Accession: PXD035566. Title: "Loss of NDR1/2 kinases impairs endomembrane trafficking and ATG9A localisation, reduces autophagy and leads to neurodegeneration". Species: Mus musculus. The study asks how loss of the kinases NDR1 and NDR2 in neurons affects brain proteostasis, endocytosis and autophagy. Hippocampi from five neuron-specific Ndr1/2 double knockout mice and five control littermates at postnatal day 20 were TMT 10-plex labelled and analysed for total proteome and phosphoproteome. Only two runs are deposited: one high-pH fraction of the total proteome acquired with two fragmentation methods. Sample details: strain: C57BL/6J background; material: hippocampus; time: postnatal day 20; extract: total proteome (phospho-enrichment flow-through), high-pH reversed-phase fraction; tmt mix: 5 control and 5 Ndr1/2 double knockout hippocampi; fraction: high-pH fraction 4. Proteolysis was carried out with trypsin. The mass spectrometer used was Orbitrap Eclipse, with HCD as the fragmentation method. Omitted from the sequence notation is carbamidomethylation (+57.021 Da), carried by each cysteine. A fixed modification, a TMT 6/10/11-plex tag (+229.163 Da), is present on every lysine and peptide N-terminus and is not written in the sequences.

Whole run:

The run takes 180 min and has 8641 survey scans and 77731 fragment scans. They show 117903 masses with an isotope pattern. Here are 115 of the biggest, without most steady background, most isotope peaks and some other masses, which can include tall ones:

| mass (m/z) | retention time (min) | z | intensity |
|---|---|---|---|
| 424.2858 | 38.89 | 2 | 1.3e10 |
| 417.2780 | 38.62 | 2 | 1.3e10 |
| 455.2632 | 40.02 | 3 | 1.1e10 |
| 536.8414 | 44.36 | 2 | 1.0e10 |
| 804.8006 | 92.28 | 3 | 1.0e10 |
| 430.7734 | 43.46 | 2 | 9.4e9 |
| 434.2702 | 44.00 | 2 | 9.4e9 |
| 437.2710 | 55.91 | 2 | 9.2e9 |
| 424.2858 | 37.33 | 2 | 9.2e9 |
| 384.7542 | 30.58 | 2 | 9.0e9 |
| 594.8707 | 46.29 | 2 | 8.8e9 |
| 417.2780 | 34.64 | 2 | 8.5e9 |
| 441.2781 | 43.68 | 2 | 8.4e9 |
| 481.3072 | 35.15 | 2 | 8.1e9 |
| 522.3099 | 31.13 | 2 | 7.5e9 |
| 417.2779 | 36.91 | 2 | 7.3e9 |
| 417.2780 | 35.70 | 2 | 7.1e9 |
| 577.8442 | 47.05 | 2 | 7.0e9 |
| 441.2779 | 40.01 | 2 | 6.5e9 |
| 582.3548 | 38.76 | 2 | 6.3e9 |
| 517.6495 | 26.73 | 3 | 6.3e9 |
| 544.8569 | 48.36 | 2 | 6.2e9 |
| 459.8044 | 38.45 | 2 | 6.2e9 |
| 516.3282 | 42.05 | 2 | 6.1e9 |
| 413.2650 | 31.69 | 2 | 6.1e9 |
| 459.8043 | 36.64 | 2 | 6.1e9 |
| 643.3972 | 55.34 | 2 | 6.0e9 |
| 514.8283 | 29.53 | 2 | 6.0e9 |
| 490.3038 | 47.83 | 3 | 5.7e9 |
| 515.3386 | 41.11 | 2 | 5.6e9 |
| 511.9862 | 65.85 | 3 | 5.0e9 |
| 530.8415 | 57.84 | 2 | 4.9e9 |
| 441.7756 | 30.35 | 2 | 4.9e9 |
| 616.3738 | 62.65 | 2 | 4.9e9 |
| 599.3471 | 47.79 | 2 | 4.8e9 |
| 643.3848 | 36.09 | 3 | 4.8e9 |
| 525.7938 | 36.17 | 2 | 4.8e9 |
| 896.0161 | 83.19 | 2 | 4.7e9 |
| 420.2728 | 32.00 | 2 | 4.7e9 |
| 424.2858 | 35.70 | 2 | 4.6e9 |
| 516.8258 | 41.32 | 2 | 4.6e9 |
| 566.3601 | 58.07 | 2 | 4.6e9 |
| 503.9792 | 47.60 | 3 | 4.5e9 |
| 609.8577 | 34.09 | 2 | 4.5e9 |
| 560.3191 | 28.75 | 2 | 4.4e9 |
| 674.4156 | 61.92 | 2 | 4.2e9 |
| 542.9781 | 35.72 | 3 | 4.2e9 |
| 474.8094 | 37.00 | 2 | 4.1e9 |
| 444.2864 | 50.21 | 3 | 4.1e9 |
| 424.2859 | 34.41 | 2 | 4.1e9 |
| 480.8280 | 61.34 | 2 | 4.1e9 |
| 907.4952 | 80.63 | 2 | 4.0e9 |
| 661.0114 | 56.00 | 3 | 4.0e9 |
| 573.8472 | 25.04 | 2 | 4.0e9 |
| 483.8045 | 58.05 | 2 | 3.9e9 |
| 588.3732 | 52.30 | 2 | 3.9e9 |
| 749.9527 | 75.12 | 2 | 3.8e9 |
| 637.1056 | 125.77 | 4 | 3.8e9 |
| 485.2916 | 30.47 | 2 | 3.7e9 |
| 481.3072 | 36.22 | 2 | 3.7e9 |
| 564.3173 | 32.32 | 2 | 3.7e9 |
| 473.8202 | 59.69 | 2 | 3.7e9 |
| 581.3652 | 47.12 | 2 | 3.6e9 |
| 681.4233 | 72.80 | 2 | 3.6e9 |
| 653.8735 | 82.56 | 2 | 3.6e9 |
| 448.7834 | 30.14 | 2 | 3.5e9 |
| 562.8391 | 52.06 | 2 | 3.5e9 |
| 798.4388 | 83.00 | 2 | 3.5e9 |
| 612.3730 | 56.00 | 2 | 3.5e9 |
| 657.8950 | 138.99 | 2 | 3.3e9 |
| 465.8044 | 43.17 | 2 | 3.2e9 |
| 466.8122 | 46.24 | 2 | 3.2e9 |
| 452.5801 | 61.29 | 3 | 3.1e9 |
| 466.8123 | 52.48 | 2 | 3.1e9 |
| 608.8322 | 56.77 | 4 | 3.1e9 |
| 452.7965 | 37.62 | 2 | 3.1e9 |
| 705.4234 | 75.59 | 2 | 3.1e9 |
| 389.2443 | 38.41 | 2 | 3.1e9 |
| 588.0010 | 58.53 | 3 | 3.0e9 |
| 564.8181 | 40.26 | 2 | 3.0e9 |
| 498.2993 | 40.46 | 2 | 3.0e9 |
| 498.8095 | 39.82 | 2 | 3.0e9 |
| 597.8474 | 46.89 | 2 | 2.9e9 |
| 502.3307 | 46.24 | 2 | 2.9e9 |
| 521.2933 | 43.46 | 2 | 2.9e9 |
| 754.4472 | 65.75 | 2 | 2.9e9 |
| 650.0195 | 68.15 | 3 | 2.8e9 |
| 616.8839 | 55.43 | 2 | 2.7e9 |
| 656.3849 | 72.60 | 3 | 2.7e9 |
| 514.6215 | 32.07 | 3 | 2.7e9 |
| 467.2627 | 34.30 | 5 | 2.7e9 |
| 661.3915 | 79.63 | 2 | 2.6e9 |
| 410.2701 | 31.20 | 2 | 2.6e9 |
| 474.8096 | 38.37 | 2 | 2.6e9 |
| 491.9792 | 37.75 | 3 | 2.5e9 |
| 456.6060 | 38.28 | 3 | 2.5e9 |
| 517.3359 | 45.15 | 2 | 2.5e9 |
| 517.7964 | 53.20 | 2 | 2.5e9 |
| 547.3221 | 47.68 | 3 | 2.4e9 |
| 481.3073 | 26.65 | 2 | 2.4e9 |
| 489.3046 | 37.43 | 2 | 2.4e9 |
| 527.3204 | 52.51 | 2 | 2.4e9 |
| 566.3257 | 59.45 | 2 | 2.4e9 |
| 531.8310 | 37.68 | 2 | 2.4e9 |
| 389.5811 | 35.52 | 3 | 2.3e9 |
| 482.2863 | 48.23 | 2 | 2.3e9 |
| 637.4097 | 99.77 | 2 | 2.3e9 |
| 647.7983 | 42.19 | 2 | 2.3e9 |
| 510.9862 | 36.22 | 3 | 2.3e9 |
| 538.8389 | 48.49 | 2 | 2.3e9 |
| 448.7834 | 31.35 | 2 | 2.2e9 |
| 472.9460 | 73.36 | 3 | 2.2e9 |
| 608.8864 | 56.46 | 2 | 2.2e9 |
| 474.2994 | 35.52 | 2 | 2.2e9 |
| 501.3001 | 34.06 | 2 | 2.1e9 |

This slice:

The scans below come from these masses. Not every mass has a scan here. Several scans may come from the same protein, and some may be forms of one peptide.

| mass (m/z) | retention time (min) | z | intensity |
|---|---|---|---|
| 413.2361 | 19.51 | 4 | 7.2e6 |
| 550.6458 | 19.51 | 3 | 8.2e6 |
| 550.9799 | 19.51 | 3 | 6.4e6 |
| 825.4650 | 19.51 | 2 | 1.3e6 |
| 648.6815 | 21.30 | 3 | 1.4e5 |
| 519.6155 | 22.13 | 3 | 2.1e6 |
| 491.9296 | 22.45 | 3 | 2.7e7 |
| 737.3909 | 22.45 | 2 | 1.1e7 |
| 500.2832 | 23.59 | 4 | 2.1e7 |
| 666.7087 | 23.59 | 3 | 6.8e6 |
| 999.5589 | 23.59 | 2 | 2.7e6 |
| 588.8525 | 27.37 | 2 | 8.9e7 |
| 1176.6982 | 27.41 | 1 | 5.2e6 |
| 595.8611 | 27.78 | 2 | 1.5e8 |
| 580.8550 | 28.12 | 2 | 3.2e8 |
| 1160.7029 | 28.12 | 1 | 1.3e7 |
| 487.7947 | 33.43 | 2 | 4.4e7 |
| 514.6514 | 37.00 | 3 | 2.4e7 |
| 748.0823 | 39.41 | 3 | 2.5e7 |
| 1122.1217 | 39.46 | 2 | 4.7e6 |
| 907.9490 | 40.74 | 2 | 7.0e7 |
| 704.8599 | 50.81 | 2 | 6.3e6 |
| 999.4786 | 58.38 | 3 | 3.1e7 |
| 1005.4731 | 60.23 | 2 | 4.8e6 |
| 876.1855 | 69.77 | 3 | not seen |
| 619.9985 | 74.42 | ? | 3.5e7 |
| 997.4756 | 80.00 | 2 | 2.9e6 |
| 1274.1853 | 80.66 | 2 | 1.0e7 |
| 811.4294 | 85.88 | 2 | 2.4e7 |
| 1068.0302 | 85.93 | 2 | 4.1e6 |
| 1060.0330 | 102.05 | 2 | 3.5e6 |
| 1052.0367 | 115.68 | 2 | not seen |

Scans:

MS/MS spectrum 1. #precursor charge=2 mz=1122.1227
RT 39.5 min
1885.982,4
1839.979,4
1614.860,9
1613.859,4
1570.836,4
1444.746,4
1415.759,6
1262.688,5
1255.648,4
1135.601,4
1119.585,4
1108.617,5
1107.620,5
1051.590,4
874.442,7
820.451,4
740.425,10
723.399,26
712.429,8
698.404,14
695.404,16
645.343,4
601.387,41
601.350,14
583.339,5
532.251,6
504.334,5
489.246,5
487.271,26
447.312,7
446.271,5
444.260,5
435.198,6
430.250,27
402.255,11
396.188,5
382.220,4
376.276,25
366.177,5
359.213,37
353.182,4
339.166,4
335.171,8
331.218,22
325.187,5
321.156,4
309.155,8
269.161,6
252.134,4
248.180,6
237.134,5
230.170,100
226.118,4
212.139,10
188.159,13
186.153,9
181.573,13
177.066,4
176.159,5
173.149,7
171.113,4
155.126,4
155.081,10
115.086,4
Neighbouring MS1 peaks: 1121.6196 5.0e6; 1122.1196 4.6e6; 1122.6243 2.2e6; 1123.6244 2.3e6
Peak assignments:
m/z 376.276: y1 +K
m/z 447.312: y2 +A
m/z 504.334: y3 +G
m/z 601.387: y4 +P
m/z 359.213: b1 +E
m/z 430.250: b2 +A
m/z 487.271: b3 +G
m/z 740.425: b5 +PR
m/z 1135.601: b10
m/z 645.343: b12++ +PG
m/z 723.399: b5-NH3
m/z 820.451: b6-NH3
m/z 331.218: a1
m/z 402.255: a2
m/z 712.429: a5
m/z 226.118: AGP internal
m/z 252.134: PPG internal
m/z 309.155: GPGP internal
m/z 339.166: PPGS internal
m/z 353.182: PGPT internal
m/z 382.220: AGPR internal
m/z 396.188: PPGSG internal
m/z 230.170: tag ion
Match: EAGPRPPGSGPGPGPTPGAK as its M+1 isotope
Match confidence: confident, 99%
Protein: Protein bassoon (Bsn, O88737)

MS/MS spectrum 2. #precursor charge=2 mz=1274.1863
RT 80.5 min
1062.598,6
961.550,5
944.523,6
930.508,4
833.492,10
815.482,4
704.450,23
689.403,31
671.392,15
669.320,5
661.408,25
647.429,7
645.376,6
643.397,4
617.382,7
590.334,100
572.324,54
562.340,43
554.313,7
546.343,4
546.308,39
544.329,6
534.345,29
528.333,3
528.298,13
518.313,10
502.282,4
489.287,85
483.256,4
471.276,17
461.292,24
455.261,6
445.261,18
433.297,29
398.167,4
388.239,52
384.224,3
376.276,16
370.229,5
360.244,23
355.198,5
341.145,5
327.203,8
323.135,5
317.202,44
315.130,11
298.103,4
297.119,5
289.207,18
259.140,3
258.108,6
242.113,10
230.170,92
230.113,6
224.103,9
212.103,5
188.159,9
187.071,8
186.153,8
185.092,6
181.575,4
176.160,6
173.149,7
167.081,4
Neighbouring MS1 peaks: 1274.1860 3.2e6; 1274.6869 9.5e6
Peak assignments:
m/z 376.276: y1 +K
m/z 433.297: y2 +G
m/z 534.345: y3 +T
m/z 647.429: y4 +L
m/z 704.450: y5 +G
m/z 833.492: y6 +E
m/z 961.550: y7 +Q
m/z 1062.598: y8 +T
m/z 317.202: b1 +S
m/z 388.239: b2 +A
m/z 489.287: b3 +T
m/z 590.334: b4 +T
m/z 689.403: b5 +V
m/z 930.508: b8 +PSG
m/z 815.482: y6-H2O
m/z 944.523: y7-NH3
m/z 370.229: b2-H2O
m/z 471.276: b3-H2O
m/z 572.324: b4-H2O
m/z 671.392: b5-H2O
m/z 289.207: a1
m/z 360.244: a2
m/z 461.292: a3
m/z 562.340: a4
m/z 661.408: a5
m/z 167.081: PS-H2O internal
m/z 185.092: PS internal
m/z 187.071: GE internal
m/z 212.103: QT-H2O internal
m/z 224.103: PSG-H2O internal
m/z 230.113: QT internal
m/z 242.113: PSG internal
m/z 258.108: EQ internal
m/z 297.119: GEQ-H2O internal
m/z 315.130: GEQ internal
m/z 355.198: PSGL internal
m/z 483.256: PSGLGA internal
m/z 230.170: tag ion
Match: SATTVPSGLGAGEQTQEGLTGK
Match confidence: confident, 99%
Protein: Protein bassoon (Bsn, O88737)

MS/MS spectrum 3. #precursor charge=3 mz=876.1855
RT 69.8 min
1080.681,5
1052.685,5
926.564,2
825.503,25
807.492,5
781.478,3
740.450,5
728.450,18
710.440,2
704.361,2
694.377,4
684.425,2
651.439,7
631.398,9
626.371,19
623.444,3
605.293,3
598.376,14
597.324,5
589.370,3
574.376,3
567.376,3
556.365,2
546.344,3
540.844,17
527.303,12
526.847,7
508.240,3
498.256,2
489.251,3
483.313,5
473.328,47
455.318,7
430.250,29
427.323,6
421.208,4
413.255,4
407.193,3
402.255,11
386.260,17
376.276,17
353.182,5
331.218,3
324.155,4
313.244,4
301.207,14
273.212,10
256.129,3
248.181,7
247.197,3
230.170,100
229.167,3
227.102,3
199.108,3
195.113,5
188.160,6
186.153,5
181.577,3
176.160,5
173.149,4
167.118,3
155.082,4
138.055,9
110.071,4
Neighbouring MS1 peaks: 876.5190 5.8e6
Peak assignments:
m/z 376.276: y1 +K
m/z 473.328: y2 +P
m/z 574.376: y3 +T
m/z 631.398: y4 +G
m/z 728.450: y5 +P
m/z 825.503: y6 +P
m/z 413.255: y6++
m/z 301.207: b1 +A
m/z 430.250: b2 +E
m/z 527.303: b3 +P
m/z 626.371: b4 +V
m/z 1080.681: b6 +PK
m/z 540.844: b6++
m/z 589.370: b7++ +P
m/z 455.318: y2-H2O
m/z 556.365: y3-H2O
m/z 710.440: y5-H2O
m/z 807.492: y6-H2O
m/z 273.212: a1
m/z 402.255: a2
m/z 598.376: a4
m/z 1052.685: a6
m/z 155.082: PG internal
m/z 167.118: PP-CO internal
m/z 195.113: PP internal
m/z 199.108: TP internal
m/z 227.102: EP internal
m/z 256.129: PGT internal
m/z 324.155: PPE internal
m/z 353.182: PPGT internal
m/z 421.208: PPPE internal
m/z 651.439: PVPK internal
m/z 230.170: tag ion
Match: AEPVPKPPPETTVPPGTPK
Match confidence: confident, 99%
Protein: Protein bassoon (Bsn, O88737)

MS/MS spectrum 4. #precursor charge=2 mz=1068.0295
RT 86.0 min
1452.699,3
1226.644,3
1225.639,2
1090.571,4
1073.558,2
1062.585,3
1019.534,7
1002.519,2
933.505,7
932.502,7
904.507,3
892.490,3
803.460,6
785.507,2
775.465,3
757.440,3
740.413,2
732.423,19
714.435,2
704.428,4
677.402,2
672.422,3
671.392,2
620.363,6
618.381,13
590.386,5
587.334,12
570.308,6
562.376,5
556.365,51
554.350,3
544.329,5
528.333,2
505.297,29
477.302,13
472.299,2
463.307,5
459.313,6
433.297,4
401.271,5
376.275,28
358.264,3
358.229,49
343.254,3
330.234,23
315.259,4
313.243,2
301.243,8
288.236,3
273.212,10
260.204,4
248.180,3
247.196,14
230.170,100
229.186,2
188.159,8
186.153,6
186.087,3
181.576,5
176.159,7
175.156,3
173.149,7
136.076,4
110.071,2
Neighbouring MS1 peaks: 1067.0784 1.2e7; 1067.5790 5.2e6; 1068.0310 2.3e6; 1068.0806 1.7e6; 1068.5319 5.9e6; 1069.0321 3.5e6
Peak assignments:
m/z 376.275: y1 +K
m/z 620.363: y3 +PM(+15.99)
m/z 358.229: b1 +Q
m/z 505.297: b2 +F
m/z 618.381: b3 +L
m/z 732.423: b4 +N
m/z 803.460: b5 +A
m/z 932.502: b6 +E
m/z 1019.534: b7 +S
m/z 1090.571: b8 +A
m/z 358.264: y1-H2O
m/z 459.313: y2-CH4SO
m/z 556.365: y3-CH4SO
m/z 671.392: y4-CH4SO
m/z 330.234: a1
m/z 477.302: a2
m/z 590.386: a3
m/z 704.428: a4
m/z 775.465: a5
m/z 904.507: a6
m/z 136.076: Y immonium
m/z 230.170: tag ion
m/z 933.505: b6 isotope
Match: QFLNAESAYM(+15.99)DPM(+15.99)K
Match confidence: confident, 99%
Protein: Protein bassoon (Bsn, O88737)

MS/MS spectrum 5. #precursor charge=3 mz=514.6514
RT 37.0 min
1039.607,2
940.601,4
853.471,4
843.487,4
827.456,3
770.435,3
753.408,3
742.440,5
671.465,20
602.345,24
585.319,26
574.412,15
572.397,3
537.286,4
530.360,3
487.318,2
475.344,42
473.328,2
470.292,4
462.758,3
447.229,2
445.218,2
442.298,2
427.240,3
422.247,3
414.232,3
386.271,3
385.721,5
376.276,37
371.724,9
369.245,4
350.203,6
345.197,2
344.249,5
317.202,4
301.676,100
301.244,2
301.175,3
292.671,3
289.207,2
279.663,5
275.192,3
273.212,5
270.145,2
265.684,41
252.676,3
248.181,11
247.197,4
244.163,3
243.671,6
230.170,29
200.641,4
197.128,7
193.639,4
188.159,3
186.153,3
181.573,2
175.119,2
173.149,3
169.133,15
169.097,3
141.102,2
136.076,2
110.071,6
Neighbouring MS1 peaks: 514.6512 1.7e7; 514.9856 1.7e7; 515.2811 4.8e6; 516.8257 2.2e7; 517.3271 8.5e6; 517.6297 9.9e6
Peak assignments:
m/z 376.276: y1 +K
m/z 475.344: y2 +V
m/z 574.412: y3 +V
m/z 671.465: y4 +P
m/z 940.601: y7 +PAT
m/z 386.271: b1 +R
m/z 193.639: b1++
m/z 487.318: b2 +T
m/z 244.163: b2++
m/z 602.345: b3 +D
m/z 301.676: b3++
m/z 350.203: b4++ +P
m/z 770.435: b5 +A
m/z 385.721: b5++
m/z 470.292: b2-NH3
m/z 585.319: b3-NH3
m/z 292.671: b3-H2O++
m/z 753.408: b5-NH3
m/z 853.471: b6-H2O
m/z 427.240: b6-H2O++
m/z 742.440: a5
m/z 141.102: PA-CO internal
m/z 169.097: PA internal
m/z 169.133: PV-CO internal
m/z 197.128: PV internal
m/z 270.145: PAT internal
m/z 230.170: tag ion
Match: RTDPATPVVK
Match confidence: confident, 99%
Protein: Protein bassoon (Bsn, O88737)

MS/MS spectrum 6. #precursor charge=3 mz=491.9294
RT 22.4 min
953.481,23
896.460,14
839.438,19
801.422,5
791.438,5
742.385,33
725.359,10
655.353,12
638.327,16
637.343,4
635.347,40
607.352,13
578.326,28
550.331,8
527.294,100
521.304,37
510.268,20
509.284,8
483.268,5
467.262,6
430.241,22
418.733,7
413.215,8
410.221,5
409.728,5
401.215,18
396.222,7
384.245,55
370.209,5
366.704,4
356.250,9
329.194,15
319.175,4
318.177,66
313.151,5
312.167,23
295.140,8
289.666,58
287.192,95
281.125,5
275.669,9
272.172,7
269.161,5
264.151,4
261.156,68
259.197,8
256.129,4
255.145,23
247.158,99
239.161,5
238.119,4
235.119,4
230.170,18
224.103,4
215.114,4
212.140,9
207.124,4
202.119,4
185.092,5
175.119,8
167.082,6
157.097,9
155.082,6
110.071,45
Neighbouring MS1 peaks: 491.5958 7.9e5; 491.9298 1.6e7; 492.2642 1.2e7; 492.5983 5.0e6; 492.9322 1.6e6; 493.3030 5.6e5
Peak assignments:
m/z 175.119: y1 +R
m/z 272.172: y2 +P
m/z 329.194: y3 +G
m/z 430.241: y4 +T
m/z 527.294: y5 +P
m/z 264.151: y5++
m/z 655.353: y6 +Q
m/z 742.385: y7 +S
m/z 839.438: y8 +P
m/z 896.460: y9 +G
m/z 953.481: y10 +G
m/z 287.192: b1 +G
m/z 384.245: b2 +P
m/z 521.304: b3 +H
m/z 261.156: b3++
m/z 578.326: b4 +G
m/z 289.666: b4++
m/z 635.347: b5 +G
m/z 318.177: b5++
m/z 366.704: b6++ +P
m/z 410.221: b7++ +S
m/z 255.145: y2-NH3
m/z 312.167: y3-NH3
m/z 413.215: y4-NH3
m/z 509.284: y5-H2O
m/z 510.268: y5-NH3
m/z 637.343: y6-H2O
m/z 638.327: y6-NH3
m/z 319.175: y6-H2O++
m/z 725.359: y7-NH3
m/z 801.422: b7-H2O
m/z 401.215: b7-H2O++
m/z 259.197: a1
m/z 356.250: a2
m/z 550.331: a4
m/z 607.352: a5
m/z 155.082: GP internal
m/z 157.097: PS-CO internal
m/z 167.082: PS-H2O internal
m/z 185.092: PS internal
m/z 207.124: PH-CO internal
m/z 235.119: PH internal
m/z 238.119: PTG-H2O internal
m/z 256.129: PTG internal
m/z 295.140: PSQ-H2O internal
m/z 313.151: PSQ internal
m/z 110.071: H immonium
m/z 230.170: tag ion
Match: GPHGGPSQPTGPR
Match confidence: confident, 99%
Protein: Protein bassoon (Bsn, O88737)

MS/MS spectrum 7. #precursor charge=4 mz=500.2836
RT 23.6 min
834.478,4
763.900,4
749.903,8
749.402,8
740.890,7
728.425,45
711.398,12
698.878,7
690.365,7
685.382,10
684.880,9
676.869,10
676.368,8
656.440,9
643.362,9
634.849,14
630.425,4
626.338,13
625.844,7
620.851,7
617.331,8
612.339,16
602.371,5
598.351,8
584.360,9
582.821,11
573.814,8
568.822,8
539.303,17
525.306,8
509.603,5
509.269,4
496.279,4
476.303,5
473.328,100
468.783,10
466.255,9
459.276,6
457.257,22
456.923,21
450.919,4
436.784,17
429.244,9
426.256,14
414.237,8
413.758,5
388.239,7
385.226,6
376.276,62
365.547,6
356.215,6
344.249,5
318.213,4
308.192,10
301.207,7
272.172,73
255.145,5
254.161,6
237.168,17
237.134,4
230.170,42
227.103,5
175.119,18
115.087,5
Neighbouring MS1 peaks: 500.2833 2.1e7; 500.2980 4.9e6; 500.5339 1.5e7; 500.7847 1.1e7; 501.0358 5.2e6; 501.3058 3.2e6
Peak assignments:
m/z 376.276: y1 +K
m/z 473.328: y2 +P
m/z 237.168: y2++
m/z 602.371: y3 +E
m/z 301.207: b1 +A
m/z 388.239: b2 +S
m/z 459.276: b3 +A
m/z 308.192: b4++ +R
m/z 365.547: b8+++
m/z 634.849: b10++ +SS
m/z 698.878: b11++ +Q
m/z 466.255: b11+++
m/z 509.269: b12+++ +E
m/z 584.360: y3-H2O
m/z 598.351: b4-NH3
m/z 426.256: b6-NH3++
m/z 539.303: b8-NH3++
m/z 582.821: b9-NH3++
m/z 625.844: b10-H2O++
m/z 626.338: b10-NH3++
m/z 690.365: b11-NH3++
m/z 227.103: PE internal
m/z 254.161: RP internal
m/z 230.170: tag ion
m/z 509.603: b12+++ isotope
Match: ASARPRPESSQEPK
Match confidence: confident, 99%
Protein: Protein bassoon (Bsn, O88737)

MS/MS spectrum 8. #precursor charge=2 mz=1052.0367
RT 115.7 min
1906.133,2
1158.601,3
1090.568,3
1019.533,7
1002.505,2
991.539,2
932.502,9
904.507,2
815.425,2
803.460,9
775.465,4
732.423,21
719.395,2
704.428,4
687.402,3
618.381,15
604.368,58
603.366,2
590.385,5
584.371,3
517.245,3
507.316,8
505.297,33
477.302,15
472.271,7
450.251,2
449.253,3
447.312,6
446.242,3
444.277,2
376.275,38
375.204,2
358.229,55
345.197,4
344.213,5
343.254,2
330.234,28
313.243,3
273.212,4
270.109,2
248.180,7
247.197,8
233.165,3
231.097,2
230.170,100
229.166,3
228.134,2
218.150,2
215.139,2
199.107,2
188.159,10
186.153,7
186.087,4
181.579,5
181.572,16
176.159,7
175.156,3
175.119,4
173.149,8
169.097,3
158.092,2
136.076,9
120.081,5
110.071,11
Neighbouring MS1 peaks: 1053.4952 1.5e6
Compared with scan 4, this peptide measures about 31.99 Da lighter. Recurring here: that scan's b2, b3, b4, b5, b6, b7, b8 and y1.
Peak assignments:
m/z 376.275: y1 +K
m/z 507.316: y2 +M
m/z 604.368: y3 +P
m/z 719.395: y4 +D
m/z 358.229: b1 +Q
m/z 505.297: b2 +F
m/z 618.381: b3 +L
m/z 732.423: b4 +N
m/z 803.460: b5 +A
m/z 932.502: b6 +E
m/z 1019.533: b7 +S
m/z 1090.568: b8 +A
m/z 1002.505: b7-NH3
m/z 330.234: a1
m/z 477.302: a2
m/z 590.385: a3
m/z 704.428: a4
m/z 775.465: a5
m/z 904.507: a6
m/z 991.539: a7
m/z 158.092: NA-CO internal
m/z 186.087: NA internal
m/z 228.134: LN internal
m/z 375.204: FLN internal
m/z 446.242: FLNA internal
m/z 120.081: F immonium
m/z 136.076: Y immonium
m/z 230.170: tag ion
Match: QFLNAESAYMDPMK
Match confidence: confident, 99%
Protein: Protein bassoon (Bsn, O88737)

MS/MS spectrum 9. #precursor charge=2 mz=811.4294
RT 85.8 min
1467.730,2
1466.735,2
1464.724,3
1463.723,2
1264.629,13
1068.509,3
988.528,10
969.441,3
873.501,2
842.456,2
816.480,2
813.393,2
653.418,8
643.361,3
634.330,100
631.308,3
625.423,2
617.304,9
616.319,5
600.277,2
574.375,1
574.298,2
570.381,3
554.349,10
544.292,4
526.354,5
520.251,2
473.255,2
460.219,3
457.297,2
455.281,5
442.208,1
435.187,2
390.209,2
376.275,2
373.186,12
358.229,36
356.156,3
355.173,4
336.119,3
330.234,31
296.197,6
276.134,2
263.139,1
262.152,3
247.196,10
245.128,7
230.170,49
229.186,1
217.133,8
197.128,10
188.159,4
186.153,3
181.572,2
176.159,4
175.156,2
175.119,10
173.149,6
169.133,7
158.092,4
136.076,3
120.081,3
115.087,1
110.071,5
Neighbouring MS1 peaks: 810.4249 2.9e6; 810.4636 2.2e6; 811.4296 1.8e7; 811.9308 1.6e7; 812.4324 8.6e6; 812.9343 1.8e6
Peak assignments:
m/z 175.119: y1 +R
m/z 262.152: y2 +S
m/z 390.209: y3 +Q
m/z 634.330: y5 +PF
m/z 969.441: y8 +YGD
m/z 1068.509: y9 +V
m/z 1264.629: y11 +PV
m/z 358.229: b1 +Q
m/z 455.281: b2 +P
m/z 554.349: b3 +V
m/z 653.418: b4 +V
m/z 816.480: b5 +Y
m/z 873.501: b6 +G
m/z 988.528: b7 +D
m/z 158.092: y1-NH3
m/z 373.186: y3-NH3
m/z 520.251: y4-NH3
m/z 616.319: y5-H2O
m/z 617.304: y5-NH3
m/z 330.234: a1
m/z 526.354: a3
m/z 625.423: a4
m/z 169.133: PV-CO internal
m/z 197.128: PV internal
m/z 217.133: PF-CO internal
m/z 245.128: PF internal
m/z 263.139: VY internal
m/z 276.134: FQ internal
m/z 296.197: PVV internal
m/z 336.119: YGD internal
m/z 435.187: VYGD internal
m/z 460.219: PFQS internal
m/z 631.308: PVVYGD internal
m/z 120.081: F immonium
m/z 136.076: Y immonium
m/z 230.170: tag ion
Match: QPVVYGDPFQSR
Match confidence: confident, 99%
Protein: Protein bassoon (Bsn, O88737)
Likely co-fragmented peptide: GADAVAQISAHYGGVQEICTR [z=3] - b3 473.255, b4 544.292, b5 643.361, b7 842.456

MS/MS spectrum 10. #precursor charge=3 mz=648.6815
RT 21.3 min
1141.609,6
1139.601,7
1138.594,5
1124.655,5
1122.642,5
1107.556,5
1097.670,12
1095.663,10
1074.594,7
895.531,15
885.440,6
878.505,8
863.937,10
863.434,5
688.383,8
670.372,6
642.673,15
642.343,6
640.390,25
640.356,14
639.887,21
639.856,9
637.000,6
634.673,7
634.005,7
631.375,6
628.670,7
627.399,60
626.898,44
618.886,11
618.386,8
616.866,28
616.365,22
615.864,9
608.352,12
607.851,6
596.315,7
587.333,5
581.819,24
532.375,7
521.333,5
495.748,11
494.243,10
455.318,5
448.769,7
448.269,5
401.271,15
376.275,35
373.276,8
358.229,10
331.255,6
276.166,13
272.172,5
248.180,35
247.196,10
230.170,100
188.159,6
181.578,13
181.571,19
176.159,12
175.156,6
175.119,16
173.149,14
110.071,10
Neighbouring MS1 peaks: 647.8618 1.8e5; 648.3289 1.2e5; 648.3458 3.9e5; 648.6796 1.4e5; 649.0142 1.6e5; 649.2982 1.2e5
Peak assignments:
m/z 175.119: y1 +R
m/z 276.166: y2 +T
m/z 358.229: b1 +Q
m/z 587.333: b4 +ASA
m/z 688.383: b5 +T
m/z 640.356: y5-H2O
m/z 670.372: b5-H2O
m/z 401.271: a2
m/z 642.343: precursor-H2O+++
m/z 642.673: precursor-NH3+++
m/z 230.170: tag ion
Match: QASATAPGRESPRETR as its M+1 isotope
Match confidence: likely, 75%
Protein: Protein bassoon (Bsn, O88737), if the peptide is right

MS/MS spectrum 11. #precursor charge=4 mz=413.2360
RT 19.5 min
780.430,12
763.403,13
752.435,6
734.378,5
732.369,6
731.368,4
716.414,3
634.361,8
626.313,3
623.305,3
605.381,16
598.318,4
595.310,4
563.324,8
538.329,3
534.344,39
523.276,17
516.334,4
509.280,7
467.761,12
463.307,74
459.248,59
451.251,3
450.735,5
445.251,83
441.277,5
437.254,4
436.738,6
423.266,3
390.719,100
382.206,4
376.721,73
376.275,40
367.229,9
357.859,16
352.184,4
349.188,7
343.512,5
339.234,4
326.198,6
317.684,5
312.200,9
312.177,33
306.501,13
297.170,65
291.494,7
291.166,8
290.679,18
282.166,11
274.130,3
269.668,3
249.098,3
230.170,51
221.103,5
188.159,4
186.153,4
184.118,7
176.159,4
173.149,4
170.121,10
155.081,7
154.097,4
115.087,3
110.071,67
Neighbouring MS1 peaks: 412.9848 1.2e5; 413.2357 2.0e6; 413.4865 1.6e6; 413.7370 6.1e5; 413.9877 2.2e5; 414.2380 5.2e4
Peak assignments:
m/z 376.275: y1 +K
m/z 463.307: y2 +S
m/z 534.344: y3 +A
m/z 605.381: y4 +A
m/z 367.229: b1 +H
m/z 184.118: b1++
m/z 290.679: b3++ +GR
m/z 326.198: b4++ +A
m/z 780.430: b5 +E
m/z 390.719: b5++
m/z 459.248: b6++ +H
m/z 306.501: b6+++
m/z 523.276: b7++ +Q
m/z 349.188: b7+++
m/z 516.334: y3-H2O
m/z 716.414: y5-NH3
m/z 563.324: b3-NH3
m/z 282.166: b3-NH3++
m/z 634.361: b4-NH3
m/z 317.684: b4-NH3++
m/z 763.403: b5-NH3
m/z 382.206: b5-NH3++
m/z 450.735: b6-NH3++
m/z 339.234: a1
m/z 752.435: a5
m/z 110.071: H immonium
m/z 230.170: tag ion
Match: HGRAEHQAASK
Match confidence: confident, 99%
Protein: Protein bassoon (Bsn, O88737)

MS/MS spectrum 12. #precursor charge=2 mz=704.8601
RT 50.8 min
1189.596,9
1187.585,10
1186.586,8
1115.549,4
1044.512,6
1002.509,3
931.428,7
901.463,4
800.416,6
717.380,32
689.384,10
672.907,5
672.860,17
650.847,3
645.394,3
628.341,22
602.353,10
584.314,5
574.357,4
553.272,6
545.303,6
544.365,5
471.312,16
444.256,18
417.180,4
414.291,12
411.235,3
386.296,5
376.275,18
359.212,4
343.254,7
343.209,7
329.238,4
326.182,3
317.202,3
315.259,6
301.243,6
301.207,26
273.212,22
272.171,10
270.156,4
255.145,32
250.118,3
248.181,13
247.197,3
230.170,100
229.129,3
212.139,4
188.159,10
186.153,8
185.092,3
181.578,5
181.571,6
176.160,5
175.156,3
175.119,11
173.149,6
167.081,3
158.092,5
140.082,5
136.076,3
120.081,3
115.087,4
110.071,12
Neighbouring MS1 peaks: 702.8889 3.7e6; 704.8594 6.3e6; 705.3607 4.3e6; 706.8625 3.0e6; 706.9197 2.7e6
Peak assignments:
m/z 175.119: y1 +R
m/z 272.171: y2 +P
m/z 343.209: y3 +A
m/z 444.256: y4 +T
m/z 545.303: y5 +T
m/z 301.207: b1 +A
m/z 414.291: b2 +L
m/z 471.312: b3 +G
m/z 602.353: b4 +M
m/z 717.380: b5 +D
m/z 158.092: y1-NH3
m/z 255.145: y2-NH3
m/z 326.182: y3-NH3
m/z 628.341: y6-CH4SO
m/z 931.428: y9-CH4SO
m/z 1044.512: y10-CH4SO
m/z 800.416: b6-CH4SO
m/z 901.463: b7-CH4SO
m/z 1002.509: b8-CH4SO
m/z 273.212: a1
m/z 386.296: a2
m/z 574.357: a4
m/z 689.384: a5
m/z 672.860: precursor-CH4SO++
m/z 417.180: LGMD internal
m/z 230.170: tag ion
Match: ALGMDM(+15.99)TTAPR
Match confidence: confident, 99%
Protein: Protein bassoon (Bsn, O88737)

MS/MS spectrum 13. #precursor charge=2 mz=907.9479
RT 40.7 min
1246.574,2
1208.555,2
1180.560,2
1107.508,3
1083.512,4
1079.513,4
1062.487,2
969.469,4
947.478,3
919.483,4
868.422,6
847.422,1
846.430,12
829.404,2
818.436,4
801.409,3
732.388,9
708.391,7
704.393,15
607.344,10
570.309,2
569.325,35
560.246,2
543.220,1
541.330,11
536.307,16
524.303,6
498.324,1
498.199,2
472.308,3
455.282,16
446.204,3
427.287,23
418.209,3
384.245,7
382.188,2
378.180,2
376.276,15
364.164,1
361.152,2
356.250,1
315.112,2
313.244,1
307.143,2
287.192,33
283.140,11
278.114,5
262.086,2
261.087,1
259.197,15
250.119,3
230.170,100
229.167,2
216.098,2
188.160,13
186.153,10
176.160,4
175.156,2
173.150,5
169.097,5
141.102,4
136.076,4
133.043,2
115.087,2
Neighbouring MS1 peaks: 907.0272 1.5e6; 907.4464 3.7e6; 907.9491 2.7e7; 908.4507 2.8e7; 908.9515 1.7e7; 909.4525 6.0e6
Peak assignments:
m/z 376.276: y1 +K
m/z 536.307: y2 +C
m/z 607.344: y3 +A
m/z 708.391: y4 +T
m/z 868.422: y5 +C
m/z 969.469: y6 +T
m/z 1083.512: y7 +N
m/z 1246.574: y8 +Y
m/z 287.192: b1 +G
m/z 384.245: b2 +P
m/z 455.282: b3 +A
m/z 569.325: b4 +N
m/z 732.388: b5 +Y
m/z 846.430: b6 +N
m/z 947.478: b7 +T
m/z 1107.508: b8 +C
m/z 1208.555: b9 +T
m/z 829.404: b6-NH3
m/z 259.197: a1
m/z 356.250: a2
m/z 427.287: a3
m/z 541.330: a4
m/z 704.393: a5
m/z 818.436: a6
m/z 919.483: a7
m/z 1079.513: a8
m/z 1180.560: a9
m/z 141.102: PA-CO internal
m/z 169.097: PA internal
m/z 216.098: NT internal
m/z 250.119: NY-CO internal
m/z 262.086: TC internal
m/z 278.114: NY internal
m/z 283.140: PAN internal
m/z 446.204: PANY internal
m/z 560.246: PANYN internal
m/z 133.043: C(cam) immonium
m/z 136.076: Y immonium
m/z 230.170: tag ion
Match: GPANYNTCTACK
Match confidence: confident, 99%
Protein: Protein bassoon (Bsn, O88737)

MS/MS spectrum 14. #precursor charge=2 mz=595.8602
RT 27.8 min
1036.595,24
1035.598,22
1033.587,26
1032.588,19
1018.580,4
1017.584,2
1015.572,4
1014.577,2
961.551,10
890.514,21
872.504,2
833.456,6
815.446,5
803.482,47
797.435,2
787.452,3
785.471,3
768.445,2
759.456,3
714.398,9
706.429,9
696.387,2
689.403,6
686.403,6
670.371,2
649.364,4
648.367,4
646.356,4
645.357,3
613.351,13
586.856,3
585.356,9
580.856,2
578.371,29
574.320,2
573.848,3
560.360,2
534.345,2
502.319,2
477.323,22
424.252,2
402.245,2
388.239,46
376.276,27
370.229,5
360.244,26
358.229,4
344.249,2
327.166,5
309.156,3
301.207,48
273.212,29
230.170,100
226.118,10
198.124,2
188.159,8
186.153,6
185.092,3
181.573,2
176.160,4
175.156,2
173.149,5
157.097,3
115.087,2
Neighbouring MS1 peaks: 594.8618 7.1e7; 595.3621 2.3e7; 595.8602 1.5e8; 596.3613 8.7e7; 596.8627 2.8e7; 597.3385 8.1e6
Peak assignments:
m/z 376.276: y1 +K
m/z 477.323: y2 +T
m/z 578.371: y3 +T
m/z 706.429: y4 +Q
m/z 803.482: y5 +P
m/z 402.245: y5++
m/z 890.514: y6 +S
m/z 301.207: b1 +A
m/z 388.239: b2 +S
m/z 613.351: b4 +PQ
m/z 714.398: b5 +T
m/z 815.446: b6 +T
m/z 560.360: y3-H2O
m/z 689.403: y4-NH3
m/z 785.471: y5-H2O
m/z 872.504: y6-H2O
m/z 370.229: b2-H2O
m/z 696.387: b5-H2O
m/z 797.435: b6-H2O
m/z 273.212: a1
m/z 360.244: a2
m/z 585.356: a4
m/z 686.403: a5
m/z 787.452: a6
m/z 586.856: precursor-H2O++
m/z 157.097: SP-CO internal
m/z 185.092: SP internal
m/z 198.124: PQ-CO internal
m/z 226.118: PQ internal
m/z 309.156: PQT-H2O internal
m/z 327.166: PQT internal
m/z 230.170: tag ion
Match: ASPQTTK
Match confidence: confident, 99%
Protein: Protein bassoon (Bsn, O88737)

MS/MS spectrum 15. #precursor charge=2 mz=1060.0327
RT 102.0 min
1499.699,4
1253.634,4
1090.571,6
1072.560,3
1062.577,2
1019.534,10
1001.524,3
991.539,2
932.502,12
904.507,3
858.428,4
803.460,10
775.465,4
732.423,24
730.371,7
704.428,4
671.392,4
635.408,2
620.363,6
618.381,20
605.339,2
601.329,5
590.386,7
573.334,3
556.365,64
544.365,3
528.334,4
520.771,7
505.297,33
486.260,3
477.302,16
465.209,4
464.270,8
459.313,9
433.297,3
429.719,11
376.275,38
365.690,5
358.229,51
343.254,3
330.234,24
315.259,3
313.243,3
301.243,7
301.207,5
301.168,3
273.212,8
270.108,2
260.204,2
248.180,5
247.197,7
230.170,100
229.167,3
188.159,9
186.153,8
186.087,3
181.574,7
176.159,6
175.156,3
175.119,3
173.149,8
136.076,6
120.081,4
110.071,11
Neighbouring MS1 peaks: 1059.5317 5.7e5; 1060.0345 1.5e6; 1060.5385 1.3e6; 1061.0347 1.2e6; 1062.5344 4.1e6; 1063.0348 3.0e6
Compared with scan 4, this peptide measures about 15.99 Da lighter. The peaks in common include that scan's b3, b4, b5, b6, b7, b8, y1 and y3.
Peak assignments:
m/z 376.275: y1 +K
m/z 620.363: y3 +PM(+15.99)
m/z 358.229: b1 +Q
m/z 505.297: b2 +F
m/z 618.381: b3 +L
m/z 732.423: b4 +N
m/z 803.460: b5 +A
m/z 932.502: b6 +E
m/z 1019.534: b7 +S
m/z 1090.571: b8 +A
m/z 1253.634: b9 +Y
m/z 1499.699: b11 +MD
m/z 459.313: y2-CH4SO
m/z 556.365: y3-CH4SO
m/z 671.392: y4-CH4SO
m/z 1001.524: b7-H2O
m/z 1072.560: b8-H2O
m/z 330.234: a1
m/z 477.302: a2
m/z 590.386: a3
m/z 704.428: a4
m/z 775.465: a5
m/z 904.507: a6
m/z 991.539: a7
m/z 1062.577: a8
m/z 186.087: NA internal
m/z 120.081: F immonium
m/z 136.076: Y immonium
m/z 230.170: tag ion
Match: QFLNAESAYMDPM(+15.99)K
Match confidence: probable, 95%
Protein: Protein bassoon (Bsn, O88737)

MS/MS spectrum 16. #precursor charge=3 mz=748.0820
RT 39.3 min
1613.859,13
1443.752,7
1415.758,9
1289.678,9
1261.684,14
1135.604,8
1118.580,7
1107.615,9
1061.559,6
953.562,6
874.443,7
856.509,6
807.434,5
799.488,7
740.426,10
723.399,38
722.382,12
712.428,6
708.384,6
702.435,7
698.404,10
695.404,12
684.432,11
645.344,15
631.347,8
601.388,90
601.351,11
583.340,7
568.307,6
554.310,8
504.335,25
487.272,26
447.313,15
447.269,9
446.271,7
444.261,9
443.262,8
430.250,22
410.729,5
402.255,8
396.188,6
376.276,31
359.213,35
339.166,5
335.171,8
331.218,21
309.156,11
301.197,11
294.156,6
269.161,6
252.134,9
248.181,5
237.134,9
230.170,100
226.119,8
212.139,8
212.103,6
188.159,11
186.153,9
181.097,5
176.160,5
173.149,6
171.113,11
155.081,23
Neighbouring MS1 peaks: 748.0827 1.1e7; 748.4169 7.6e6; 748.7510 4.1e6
Peak assignments:
m/z 376.276: y1 +K
m/z 447.313: y2 +A
m/z 504.335: y3 +G
m/z 601.388: y4 +P
m/z 301.197: y4++
m/z 702.435: y5 +T
m/z 799.488: y6 +P
m/z 856.509: y7 +G
m/z 953.562: y8 +P
m/z 359.213: b1 +E
m/z 430.250: b2 +A
m/z 487.272: b3 +G
m/z 740.426: b5 +PR
m/z 1135.604: b10
m/z 568.307: b10++
m/z 1289.678: b12 +PG
m/z 645.344: b12++
m/z 1443.752: b14 +PG
m/z 722.382: b14++
m/z 723.399: b5-NH3
m/z 410.729: b6-NH3++
m/z 1061.559: b9-NH3
m/z 1118.580: b10-NH3
m/z 331.218: a1
m/z 402.255: a2
m/z 712.428: a5
m/z 1107.615: a10
m/z 1261.684: a12
m/z 1415.758: a14
m/z 155.081: GP internal
m/z 212.103: GPG internal
m/z 226.119: AGP internal
m/z 252.134: PPG internal
m/z 309.156: GPGP internal
m/z 339.166: PPGS internal
m/z 396.188: PPGSG internal
m/z 230.170: tag ion
Match: EAGPRPPGSGPGPGPTPGAK
Match confidence: confident, 99%
Protein: Protein bassoon (Bsn, O88737)

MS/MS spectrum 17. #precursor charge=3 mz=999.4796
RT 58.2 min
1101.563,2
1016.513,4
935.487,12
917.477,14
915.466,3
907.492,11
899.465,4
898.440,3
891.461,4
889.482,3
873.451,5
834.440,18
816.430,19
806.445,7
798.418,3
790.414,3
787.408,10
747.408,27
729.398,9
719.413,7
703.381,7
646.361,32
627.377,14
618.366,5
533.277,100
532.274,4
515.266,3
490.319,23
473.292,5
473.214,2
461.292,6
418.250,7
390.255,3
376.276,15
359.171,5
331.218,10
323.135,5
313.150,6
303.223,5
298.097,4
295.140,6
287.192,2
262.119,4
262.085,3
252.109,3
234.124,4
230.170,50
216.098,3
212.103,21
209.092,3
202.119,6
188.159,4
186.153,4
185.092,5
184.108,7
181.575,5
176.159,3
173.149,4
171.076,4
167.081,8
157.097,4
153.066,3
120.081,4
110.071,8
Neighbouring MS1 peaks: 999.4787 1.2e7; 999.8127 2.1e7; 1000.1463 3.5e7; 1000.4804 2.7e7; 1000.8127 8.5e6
Peak assignments:
m/z 376.276: y1 +K
m/z 490.319: y2 +N
m/z 627.377: y3 +H
m/z 787.408: y4 +C
m/z 915.466: y5 +Q
m/z 1016.513: y6 +T
m/z 331.218: b1 +T
m/z 418.250: b2 +S
m/z 533.277: b3 +D
m/z 646.361: b4 +L
m/z 747.408: b5 +T
m/z 834.440: b6 +S
m/z 935.487: b7 +T
m/z 473.292: y2-NH3
m/z 898.440: y5-NH3
m/z 515.266: b3-H2O
m/z 729.398: b5-H2O
m/z 816.430: b6-H2O
m/z 917.477: b7-H2O
m/z 1101.563: b9-H2O
m/z 303.223: a1
m/z 390.255: a2
m/z 618.366: a4
m/z 719.413: a5
m/z 806.445: a6
m/z 907.492: a7
m/z 157.097: PS-CO internal
m/z 167.081: PS-H2O internal
m/z 184.108: PN-CO internal
m/z 185.092: PS internal
m/z 212.103: PN internal
m/z 216.098: SQ internal
m/z 234.124: NF-CO internal
m/z 252.109: HN internal
m/z 262.085: TC internal
m/z 262.119: NF internal
m/z 295.140: PSQ-H2O internal
m/z 298.097: CH internal
m/z 313.150: PSQ internal
m/z 359.171: PNF internal
m/z 473.214: PNFN internal
m/z 110.071: H immonium
m/z 120.081: F immonium
m/z 230.170: tag ion
Match: TSDLTSTPSQPNFNTCTQCHNK
Match confidence: confident, 99%
Protein: Protein bassoon (Bsn, O88737)

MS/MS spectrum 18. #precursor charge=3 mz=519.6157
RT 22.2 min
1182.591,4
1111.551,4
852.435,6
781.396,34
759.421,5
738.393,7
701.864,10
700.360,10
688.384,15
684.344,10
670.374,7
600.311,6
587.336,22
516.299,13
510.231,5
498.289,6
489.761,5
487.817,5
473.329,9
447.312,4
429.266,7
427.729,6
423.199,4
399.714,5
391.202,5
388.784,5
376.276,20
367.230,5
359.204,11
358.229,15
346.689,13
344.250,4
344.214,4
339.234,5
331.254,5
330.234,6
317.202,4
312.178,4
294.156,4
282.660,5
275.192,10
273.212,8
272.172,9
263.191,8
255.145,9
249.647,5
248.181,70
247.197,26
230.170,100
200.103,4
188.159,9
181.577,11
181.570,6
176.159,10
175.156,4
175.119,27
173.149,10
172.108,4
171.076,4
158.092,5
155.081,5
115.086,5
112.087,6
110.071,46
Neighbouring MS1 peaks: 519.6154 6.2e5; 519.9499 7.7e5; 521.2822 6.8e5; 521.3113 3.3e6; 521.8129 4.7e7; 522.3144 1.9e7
Peak assignments:
m/z 175.119: y1 +R
m/z 272.172: y2 +P
m/z 359.204: y3 +S
m/z 399.714: y7++
m/z 600.311: y12++
m/z 358.229: b1 +Q
m/z 429.266: b2 +A
m/z 516.299: b3 +S
m/z 587.336: b4 +A
m/z 688.384: b5 +T
m/z 759.421: b6 +A
m/z 158.092: y1-NH3
m/z 255.145: y2-NH3
m/z 684.344: y6-NH3
m/z 781.396: y7-NH3
m/z 391.202: y7-NH3++
m/z 852.435: y8-NH3
m/z 1111.551: y11-NH3
m/z 1182.591: y12-NH3
m/z 498.289: b3-H2O
m/z 670.374: b5-H2O
m/z 330.234: a1
m/z 112.087: R-NH3 immonium
m/z 230.170: tag ion
Match: QASATAPGRESPR
Match confidence: confident, 99%
Protein: Protein bassoon (Bsn, O88737)

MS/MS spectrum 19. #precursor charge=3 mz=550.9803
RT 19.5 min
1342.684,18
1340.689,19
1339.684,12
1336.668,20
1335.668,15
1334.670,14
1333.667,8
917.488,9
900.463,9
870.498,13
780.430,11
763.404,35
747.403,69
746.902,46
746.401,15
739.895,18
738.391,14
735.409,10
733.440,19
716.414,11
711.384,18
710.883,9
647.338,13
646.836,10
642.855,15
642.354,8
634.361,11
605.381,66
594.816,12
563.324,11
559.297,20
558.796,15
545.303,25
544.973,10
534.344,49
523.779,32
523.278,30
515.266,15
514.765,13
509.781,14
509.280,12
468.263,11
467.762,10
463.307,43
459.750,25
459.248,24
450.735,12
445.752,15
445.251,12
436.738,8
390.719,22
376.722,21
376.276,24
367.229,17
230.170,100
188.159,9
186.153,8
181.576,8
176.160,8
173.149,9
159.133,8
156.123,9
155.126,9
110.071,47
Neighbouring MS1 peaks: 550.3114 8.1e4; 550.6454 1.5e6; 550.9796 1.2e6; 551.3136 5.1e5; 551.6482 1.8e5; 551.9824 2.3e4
Peak assignments:
m/z 376.276: y1 +K
m/z 463.307: y2 +S
m/z 534.344: y3 +A
m/z 605.381: y4 +A
m/z 733.440: y5 +Q
m/z 870.498: y6 +H
m/z 642.354: y10++
m/z 367.229: b1 +H
m/z 780.430: b5
m/z 390.719: b5++
m/z 917.488: b6 +H
m/z 459.248: b6++
m/z 523.278: b7++ +Q
m/z 558.796: b8++ +A
m/z 716.414: y5-NH3
m/z 563.324: b3-NH3
m/z 634.361: b4-NH3
m/z 763.404: b5-NH3
m/z 900.463: b6-NH3
m/z 450.735: b6-NH3++
m/z 514.765: b7-NH3++
m/z 544.973: precursor-NH3+++
m/z 110.071: H immonium
m/z 230.170: tag ion
m/z 459.750: b6++ isotope
m/z 515.266: b7-NH3++ isotope
m/z 523.779: b7++ isotope
m/z 545.303: precursor-NH3+++ isotope
m/z 559.297: b8++ isotope
m/z 642.855: y10++ isotope
Match: HGRAEHQAASK as its M+1 isotope
Match confidence: confident, 99%
Protein: Protein bassoon (Bsn, O88737)

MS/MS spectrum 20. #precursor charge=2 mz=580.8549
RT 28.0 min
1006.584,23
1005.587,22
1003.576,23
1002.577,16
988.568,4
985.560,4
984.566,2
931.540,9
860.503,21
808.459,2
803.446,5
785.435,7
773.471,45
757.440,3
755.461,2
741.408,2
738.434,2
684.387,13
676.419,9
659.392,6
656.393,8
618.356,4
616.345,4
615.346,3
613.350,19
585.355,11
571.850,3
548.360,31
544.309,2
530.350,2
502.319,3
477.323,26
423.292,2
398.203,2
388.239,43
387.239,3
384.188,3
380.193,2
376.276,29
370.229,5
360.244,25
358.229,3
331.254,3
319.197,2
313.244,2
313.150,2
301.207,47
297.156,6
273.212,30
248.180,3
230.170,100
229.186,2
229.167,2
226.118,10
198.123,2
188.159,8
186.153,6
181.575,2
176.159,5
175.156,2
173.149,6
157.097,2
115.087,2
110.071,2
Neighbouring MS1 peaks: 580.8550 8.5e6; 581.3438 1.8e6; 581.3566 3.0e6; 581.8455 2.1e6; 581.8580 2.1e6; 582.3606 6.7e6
Peak assignments:
m/z 376.276: y1 +K
m/z 477.323: y2 +T
m/z 548.360: y3 +A
m/z 676.419: y4 +Q
m/z 773.471: y5 +P
m/z 387.239: y5++
m/z 860.503: y6 +S
m/z 301.207: b1 +A
m/z 388.239: b2 +S
m/z 613.350: b4 +PQ
m/z 684.387: b5 +A
m/z 785.435: b6 +T
m/z 530.350: y3-H2O
m/z 659.392: y4-NH3
m/z 755.461: y5-H2O
m/z 370.229: b2-H2O
m/z 273.212: a1
m/z 360.244: a2
m/z 585.355: a4
m/z 656.393: a5
m/z 757.440: a6
m/z 571.850: precursor-H2O++
m/z 198.123: PQ-CO internal
m/z 226.118: PQ internal
m/z 297.156: PQA internal
m/z 313.150: SPQ internal
m/z 384.188: SPQA internal
m/z 398.203: PQAT internal
m/z 230.170: tag ion
Match: ASPQATK
Match confidence: confident, 99%
Protein: Protein bassoon (Bsn, O88737)

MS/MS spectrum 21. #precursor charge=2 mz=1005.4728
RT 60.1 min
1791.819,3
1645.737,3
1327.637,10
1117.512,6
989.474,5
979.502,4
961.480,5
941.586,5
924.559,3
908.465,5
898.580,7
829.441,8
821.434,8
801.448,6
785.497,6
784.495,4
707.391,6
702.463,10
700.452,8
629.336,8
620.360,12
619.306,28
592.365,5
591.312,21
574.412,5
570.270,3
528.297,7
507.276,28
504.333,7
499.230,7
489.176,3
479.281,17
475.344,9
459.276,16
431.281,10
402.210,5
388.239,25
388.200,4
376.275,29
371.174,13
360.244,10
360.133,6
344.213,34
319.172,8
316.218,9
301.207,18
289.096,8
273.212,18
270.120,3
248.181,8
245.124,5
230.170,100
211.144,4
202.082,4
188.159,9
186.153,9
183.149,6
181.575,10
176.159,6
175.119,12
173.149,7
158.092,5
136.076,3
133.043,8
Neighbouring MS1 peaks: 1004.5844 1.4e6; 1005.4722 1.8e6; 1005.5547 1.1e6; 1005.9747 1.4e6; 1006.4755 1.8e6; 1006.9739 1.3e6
Peak assignments:
m/z 175.119: y1 +R
m/z 319.172: y3 +GS
m/z 301.207: b1 +A
m/z 388.239: b2 +S
m/z 459.276: b3 +A
m/z 619.306: b4 +C
m/z 829.441: b6 +PL
m/z 989.474: b7 +C
m/z 158.092: y1-NH3
m/z 245.124: y2-NH3
m/z 402.210: y4-CH4SO
m/z 629.336: y6-CH4SO
m/z 1117.512: y10-CH4SO
m/z 1327.637: y12-CH4SO
m/z 1645.737: y15-CH4SO
m/z 273.212: a1
m/z 360.244: a2
m/z 431.281: a3
m/z 591.312: a4
m/z 801.448: a6
m/z 961.480: a7
m/z 360.133: CQA internal
m/z 371.174: CPL internal
m/z 489.176: CQAE internal
m/z 499.230: PLCQ internal
m/z 570.270: PLCQA internal
m/z 133.043: C(cam) immonium
m/z 230.170: tag ion
Match: ASACPLCQAELNM(+15.99)GSR
Match confidence: confident, 99%
Protein: Protein bassoon (Bsn, O88737)
Likely co-fragmented peptide: NYISNSAQSNGAVVK [z=2] - y1 376.275, y2 475.344, b2 507.276, y3 574.412, b3 620.360, b4 707.391, b5 821.434, b6 908.465, b7 979.502

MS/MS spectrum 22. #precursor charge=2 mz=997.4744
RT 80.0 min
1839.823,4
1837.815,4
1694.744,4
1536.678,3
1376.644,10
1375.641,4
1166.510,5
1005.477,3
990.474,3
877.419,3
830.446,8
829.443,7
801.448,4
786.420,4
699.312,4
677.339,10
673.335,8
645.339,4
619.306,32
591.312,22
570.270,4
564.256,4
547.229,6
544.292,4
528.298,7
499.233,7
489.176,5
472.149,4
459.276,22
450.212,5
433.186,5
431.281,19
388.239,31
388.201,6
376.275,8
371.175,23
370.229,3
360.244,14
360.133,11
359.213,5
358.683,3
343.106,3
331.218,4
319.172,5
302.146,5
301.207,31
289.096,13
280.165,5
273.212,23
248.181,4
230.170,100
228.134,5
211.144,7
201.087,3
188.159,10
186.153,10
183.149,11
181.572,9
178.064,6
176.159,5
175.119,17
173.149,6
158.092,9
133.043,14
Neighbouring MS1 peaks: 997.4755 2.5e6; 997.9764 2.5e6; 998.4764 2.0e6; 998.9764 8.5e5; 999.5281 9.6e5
Against scan 21, the neutral mass is about 16.00 Da lighter. Recurring here: that scan's b1, b2, b3, b4, b6, y1 and y3.
Peak assignments:
m/z 175.119: y1 +R
m/z 319.172: y3 +GS
m/z 450.212: y4 +M
m/z 564.256: y5 +N
m/z 677.339: y6 +L
m/z 877.419: y8 +AE
m/z 1005.477: y9 +Q
m/z 1375.641: y12 +PLC
m/z 301.207: b1 +A
m/z 388.239: b2 +S
m/z 459.276: b3 +A
m/z 619.306: b4 +C
m/z 829.443: b6 +PL
m/z 158.092: y1-NH3
m/z 302.146: y3-NH3
m/z 433.186: y4-NH3
m/z 547.229: y5-NH3
m/z 370.229: b2-H2O
m/z 273.212: a1
m/z 360.244: a2
m/z 431.281: a3
m/z 591.312: a4
m/z 801.448: a6
m/z 183.149: PL-CO internal
m/z 201.087: AE internal
m/z 211.144: PL internal
m/z 228.134: LN internal
m/z 289.096: CQ internal
m/z 360.133: CQA internal
m/z 371.175: CPL internal
m/z 489.176: CQAE internal
m/z 499.233: PLCQ internal
m/z 570.270: PLCQA internal
m/z 699.312: PLCQAE internal
m/z 133.043: C(cam) immonium
m/z 230.170: tag ion
Match: ASACPLCQAELNMGSR
Match confidence: confident, 99%
Protein: Protein bassoon (Bsn, O88737)

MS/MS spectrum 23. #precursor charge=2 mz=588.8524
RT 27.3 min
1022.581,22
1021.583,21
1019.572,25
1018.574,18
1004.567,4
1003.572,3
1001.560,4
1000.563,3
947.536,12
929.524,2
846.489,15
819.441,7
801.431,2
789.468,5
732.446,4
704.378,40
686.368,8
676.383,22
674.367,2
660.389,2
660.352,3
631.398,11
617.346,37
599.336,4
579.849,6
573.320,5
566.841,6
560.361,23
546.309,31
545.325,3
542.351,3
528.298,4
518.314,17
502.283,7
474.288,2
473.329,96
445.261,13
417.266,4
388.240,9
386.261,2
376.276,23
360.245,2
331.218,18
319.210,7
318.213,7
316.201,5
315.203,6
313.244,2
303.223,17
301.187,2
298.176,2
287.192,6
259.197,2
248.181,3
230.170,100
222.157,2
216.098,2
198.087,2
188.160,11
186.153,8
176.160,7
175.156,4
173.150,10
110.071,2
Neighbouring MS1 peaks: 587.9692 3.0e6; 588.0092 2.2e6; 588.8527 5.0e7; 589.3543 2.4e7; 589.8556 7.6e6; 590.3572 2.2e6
Peak assignments:
m/z 376.276: y1 +K
m/z 473.329: y2 +P
m/z 560.361: y3 +S
m/z 631.398: y4 +A
m/z 316.201: y4++
m/z 732.446: y5 +T
m/z 789.468: y6 +G
m/z 846.489: y7 +G
m/z 331.218: b1 +T
m/z 388.240: b2 +G
m/z 445.261: b3 +G
m/z 546.309: b4 +T
m/z 617.346: b5 +A
m/z 704.378: b6 +S
m/z 801.431: b7 +P
m/z 542.351: y3-H2O
m/z 528.298: b4-H2O
m/z 599.336: b5-H2O
m/z 686.368: b6-H2O
m/z 303.223: a1
m/z 360.245: a2
m/z 417.266: a3
m/z 518.314: a4
m/z 676.383: a6
m/z 579.849: precursor-H2O++
m/z 198.087: GGT-H2O internal
m/z 216.098: GGT internal
m/z 230.170: tag ion
Match: TGGTASPK
Match confidence: confident, 99%
Protein: Protein bassoon (Bsn, O88737)

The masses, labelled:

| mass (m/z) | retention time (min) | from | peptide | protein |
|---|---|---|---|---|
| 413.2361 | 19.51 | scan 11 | HGRAEHQAASK | Bsn |
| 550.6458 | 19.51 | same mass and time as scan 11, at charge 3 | HGRAEHQAASK | Bsn |
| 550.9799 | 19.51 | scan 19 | HGRAEHQAASK as its M+1 isotope | Bsn |
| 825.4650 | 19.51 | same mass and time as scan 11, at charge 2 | HGRAEHQAASK | Bsn |
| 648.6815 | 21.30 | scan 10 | QASATAPGRESPRETR as its M+1 isotope (uncertain) | Bsn, if the peptide is right |
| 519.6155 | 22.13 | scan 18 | QASATAPGRESPR | Bsn |
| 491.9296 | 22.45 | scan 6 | GPHGGPSQPTGPR | Bsn |
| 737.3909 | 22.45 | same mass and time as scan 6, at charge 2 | GPHGGPSQPTGPR | Bsn |
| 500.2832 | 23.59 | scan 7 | ASARPRPESSQEPK | Bsn |
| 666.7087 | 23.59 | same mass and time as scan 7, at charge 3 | ASARPRPESSQEPK | Bsn |
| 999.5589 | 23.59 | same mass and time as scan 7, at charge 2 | ASARPRPESSQEPK | Bsn |
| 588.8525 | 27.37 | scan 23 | TGGTASPK | Bsn |
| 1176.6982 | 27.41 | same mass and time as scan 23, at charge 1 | TGGTASPK | Bsn |
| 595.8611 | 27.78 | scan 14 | ASPQTTK | Bsn |
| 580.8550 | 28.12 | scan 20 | ASPQATK | Bsn |
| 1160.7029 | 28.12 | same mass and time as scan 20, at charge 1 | ASPQATK | Bsn |
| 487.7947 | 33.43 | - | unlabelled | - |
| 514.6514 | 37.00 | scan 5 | RTDPATPVVK | Bsn |
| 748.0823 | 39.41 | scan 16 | EAGPRPPGSGPGPGPTPGAK | Bsn |
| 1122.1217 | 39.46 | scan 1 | EAGPRPPGSGPGPGPTPGAK as its M+1 isotope | Bsn |
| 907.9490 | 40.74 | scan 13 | GPANYNTCTACK | Bsn |
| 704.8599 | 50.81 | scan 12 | ALGMDM(+15.99)TTAPR | Bsn |
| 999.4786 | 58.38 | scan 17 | TSDLTSTPSQPNFNTCTQCHNK | Bsn |
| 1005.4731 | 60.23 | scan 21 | ASACPLCQAELNM(+15.99)GSR | Bsn |
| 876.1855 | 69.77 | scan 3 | AEPVPKPPPETTVPPGTPK | Bsn |
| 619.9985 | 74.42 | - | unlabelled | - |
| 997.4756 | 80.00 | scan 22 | ASACPLCQAELNMGSR | Bsn |
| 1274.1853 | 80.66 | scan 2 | SATTVPSGLGAGEQTQEGLTGK | Bsn |
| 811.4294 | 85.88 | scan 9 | QPVVYGDPFQSR | Bsn |
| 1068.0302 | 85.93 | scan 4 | QFLNAESAYM(+15.99)DPM(+15.99)K | Bsn |
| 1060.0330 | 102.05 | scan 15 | QFLNAESAYMDPM(+15.99)K | Bsn |
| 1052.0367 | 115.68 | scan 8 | QFLNAESAYMDPMK | Bsn |

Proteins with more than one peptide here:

- Scans 1, 2, 3, 4, 5, 6, 7, 8, 9, 11, 12, 13, 14, 15, 16, 17, 18, 19, 20, 21, 22 and 23: 17 peptides of Protein bassoon (Bsn, O88737). These scans cover residues 95-107, 172-193, 222-232, 326-347, 392-411, 430-448, 461-488, 571-577, 592-598, 629-647, 654-663, 891-904, 1220-1232, 1300-1313 and 1752-1763 of its 3942 residues. Scan 10 may belong here too.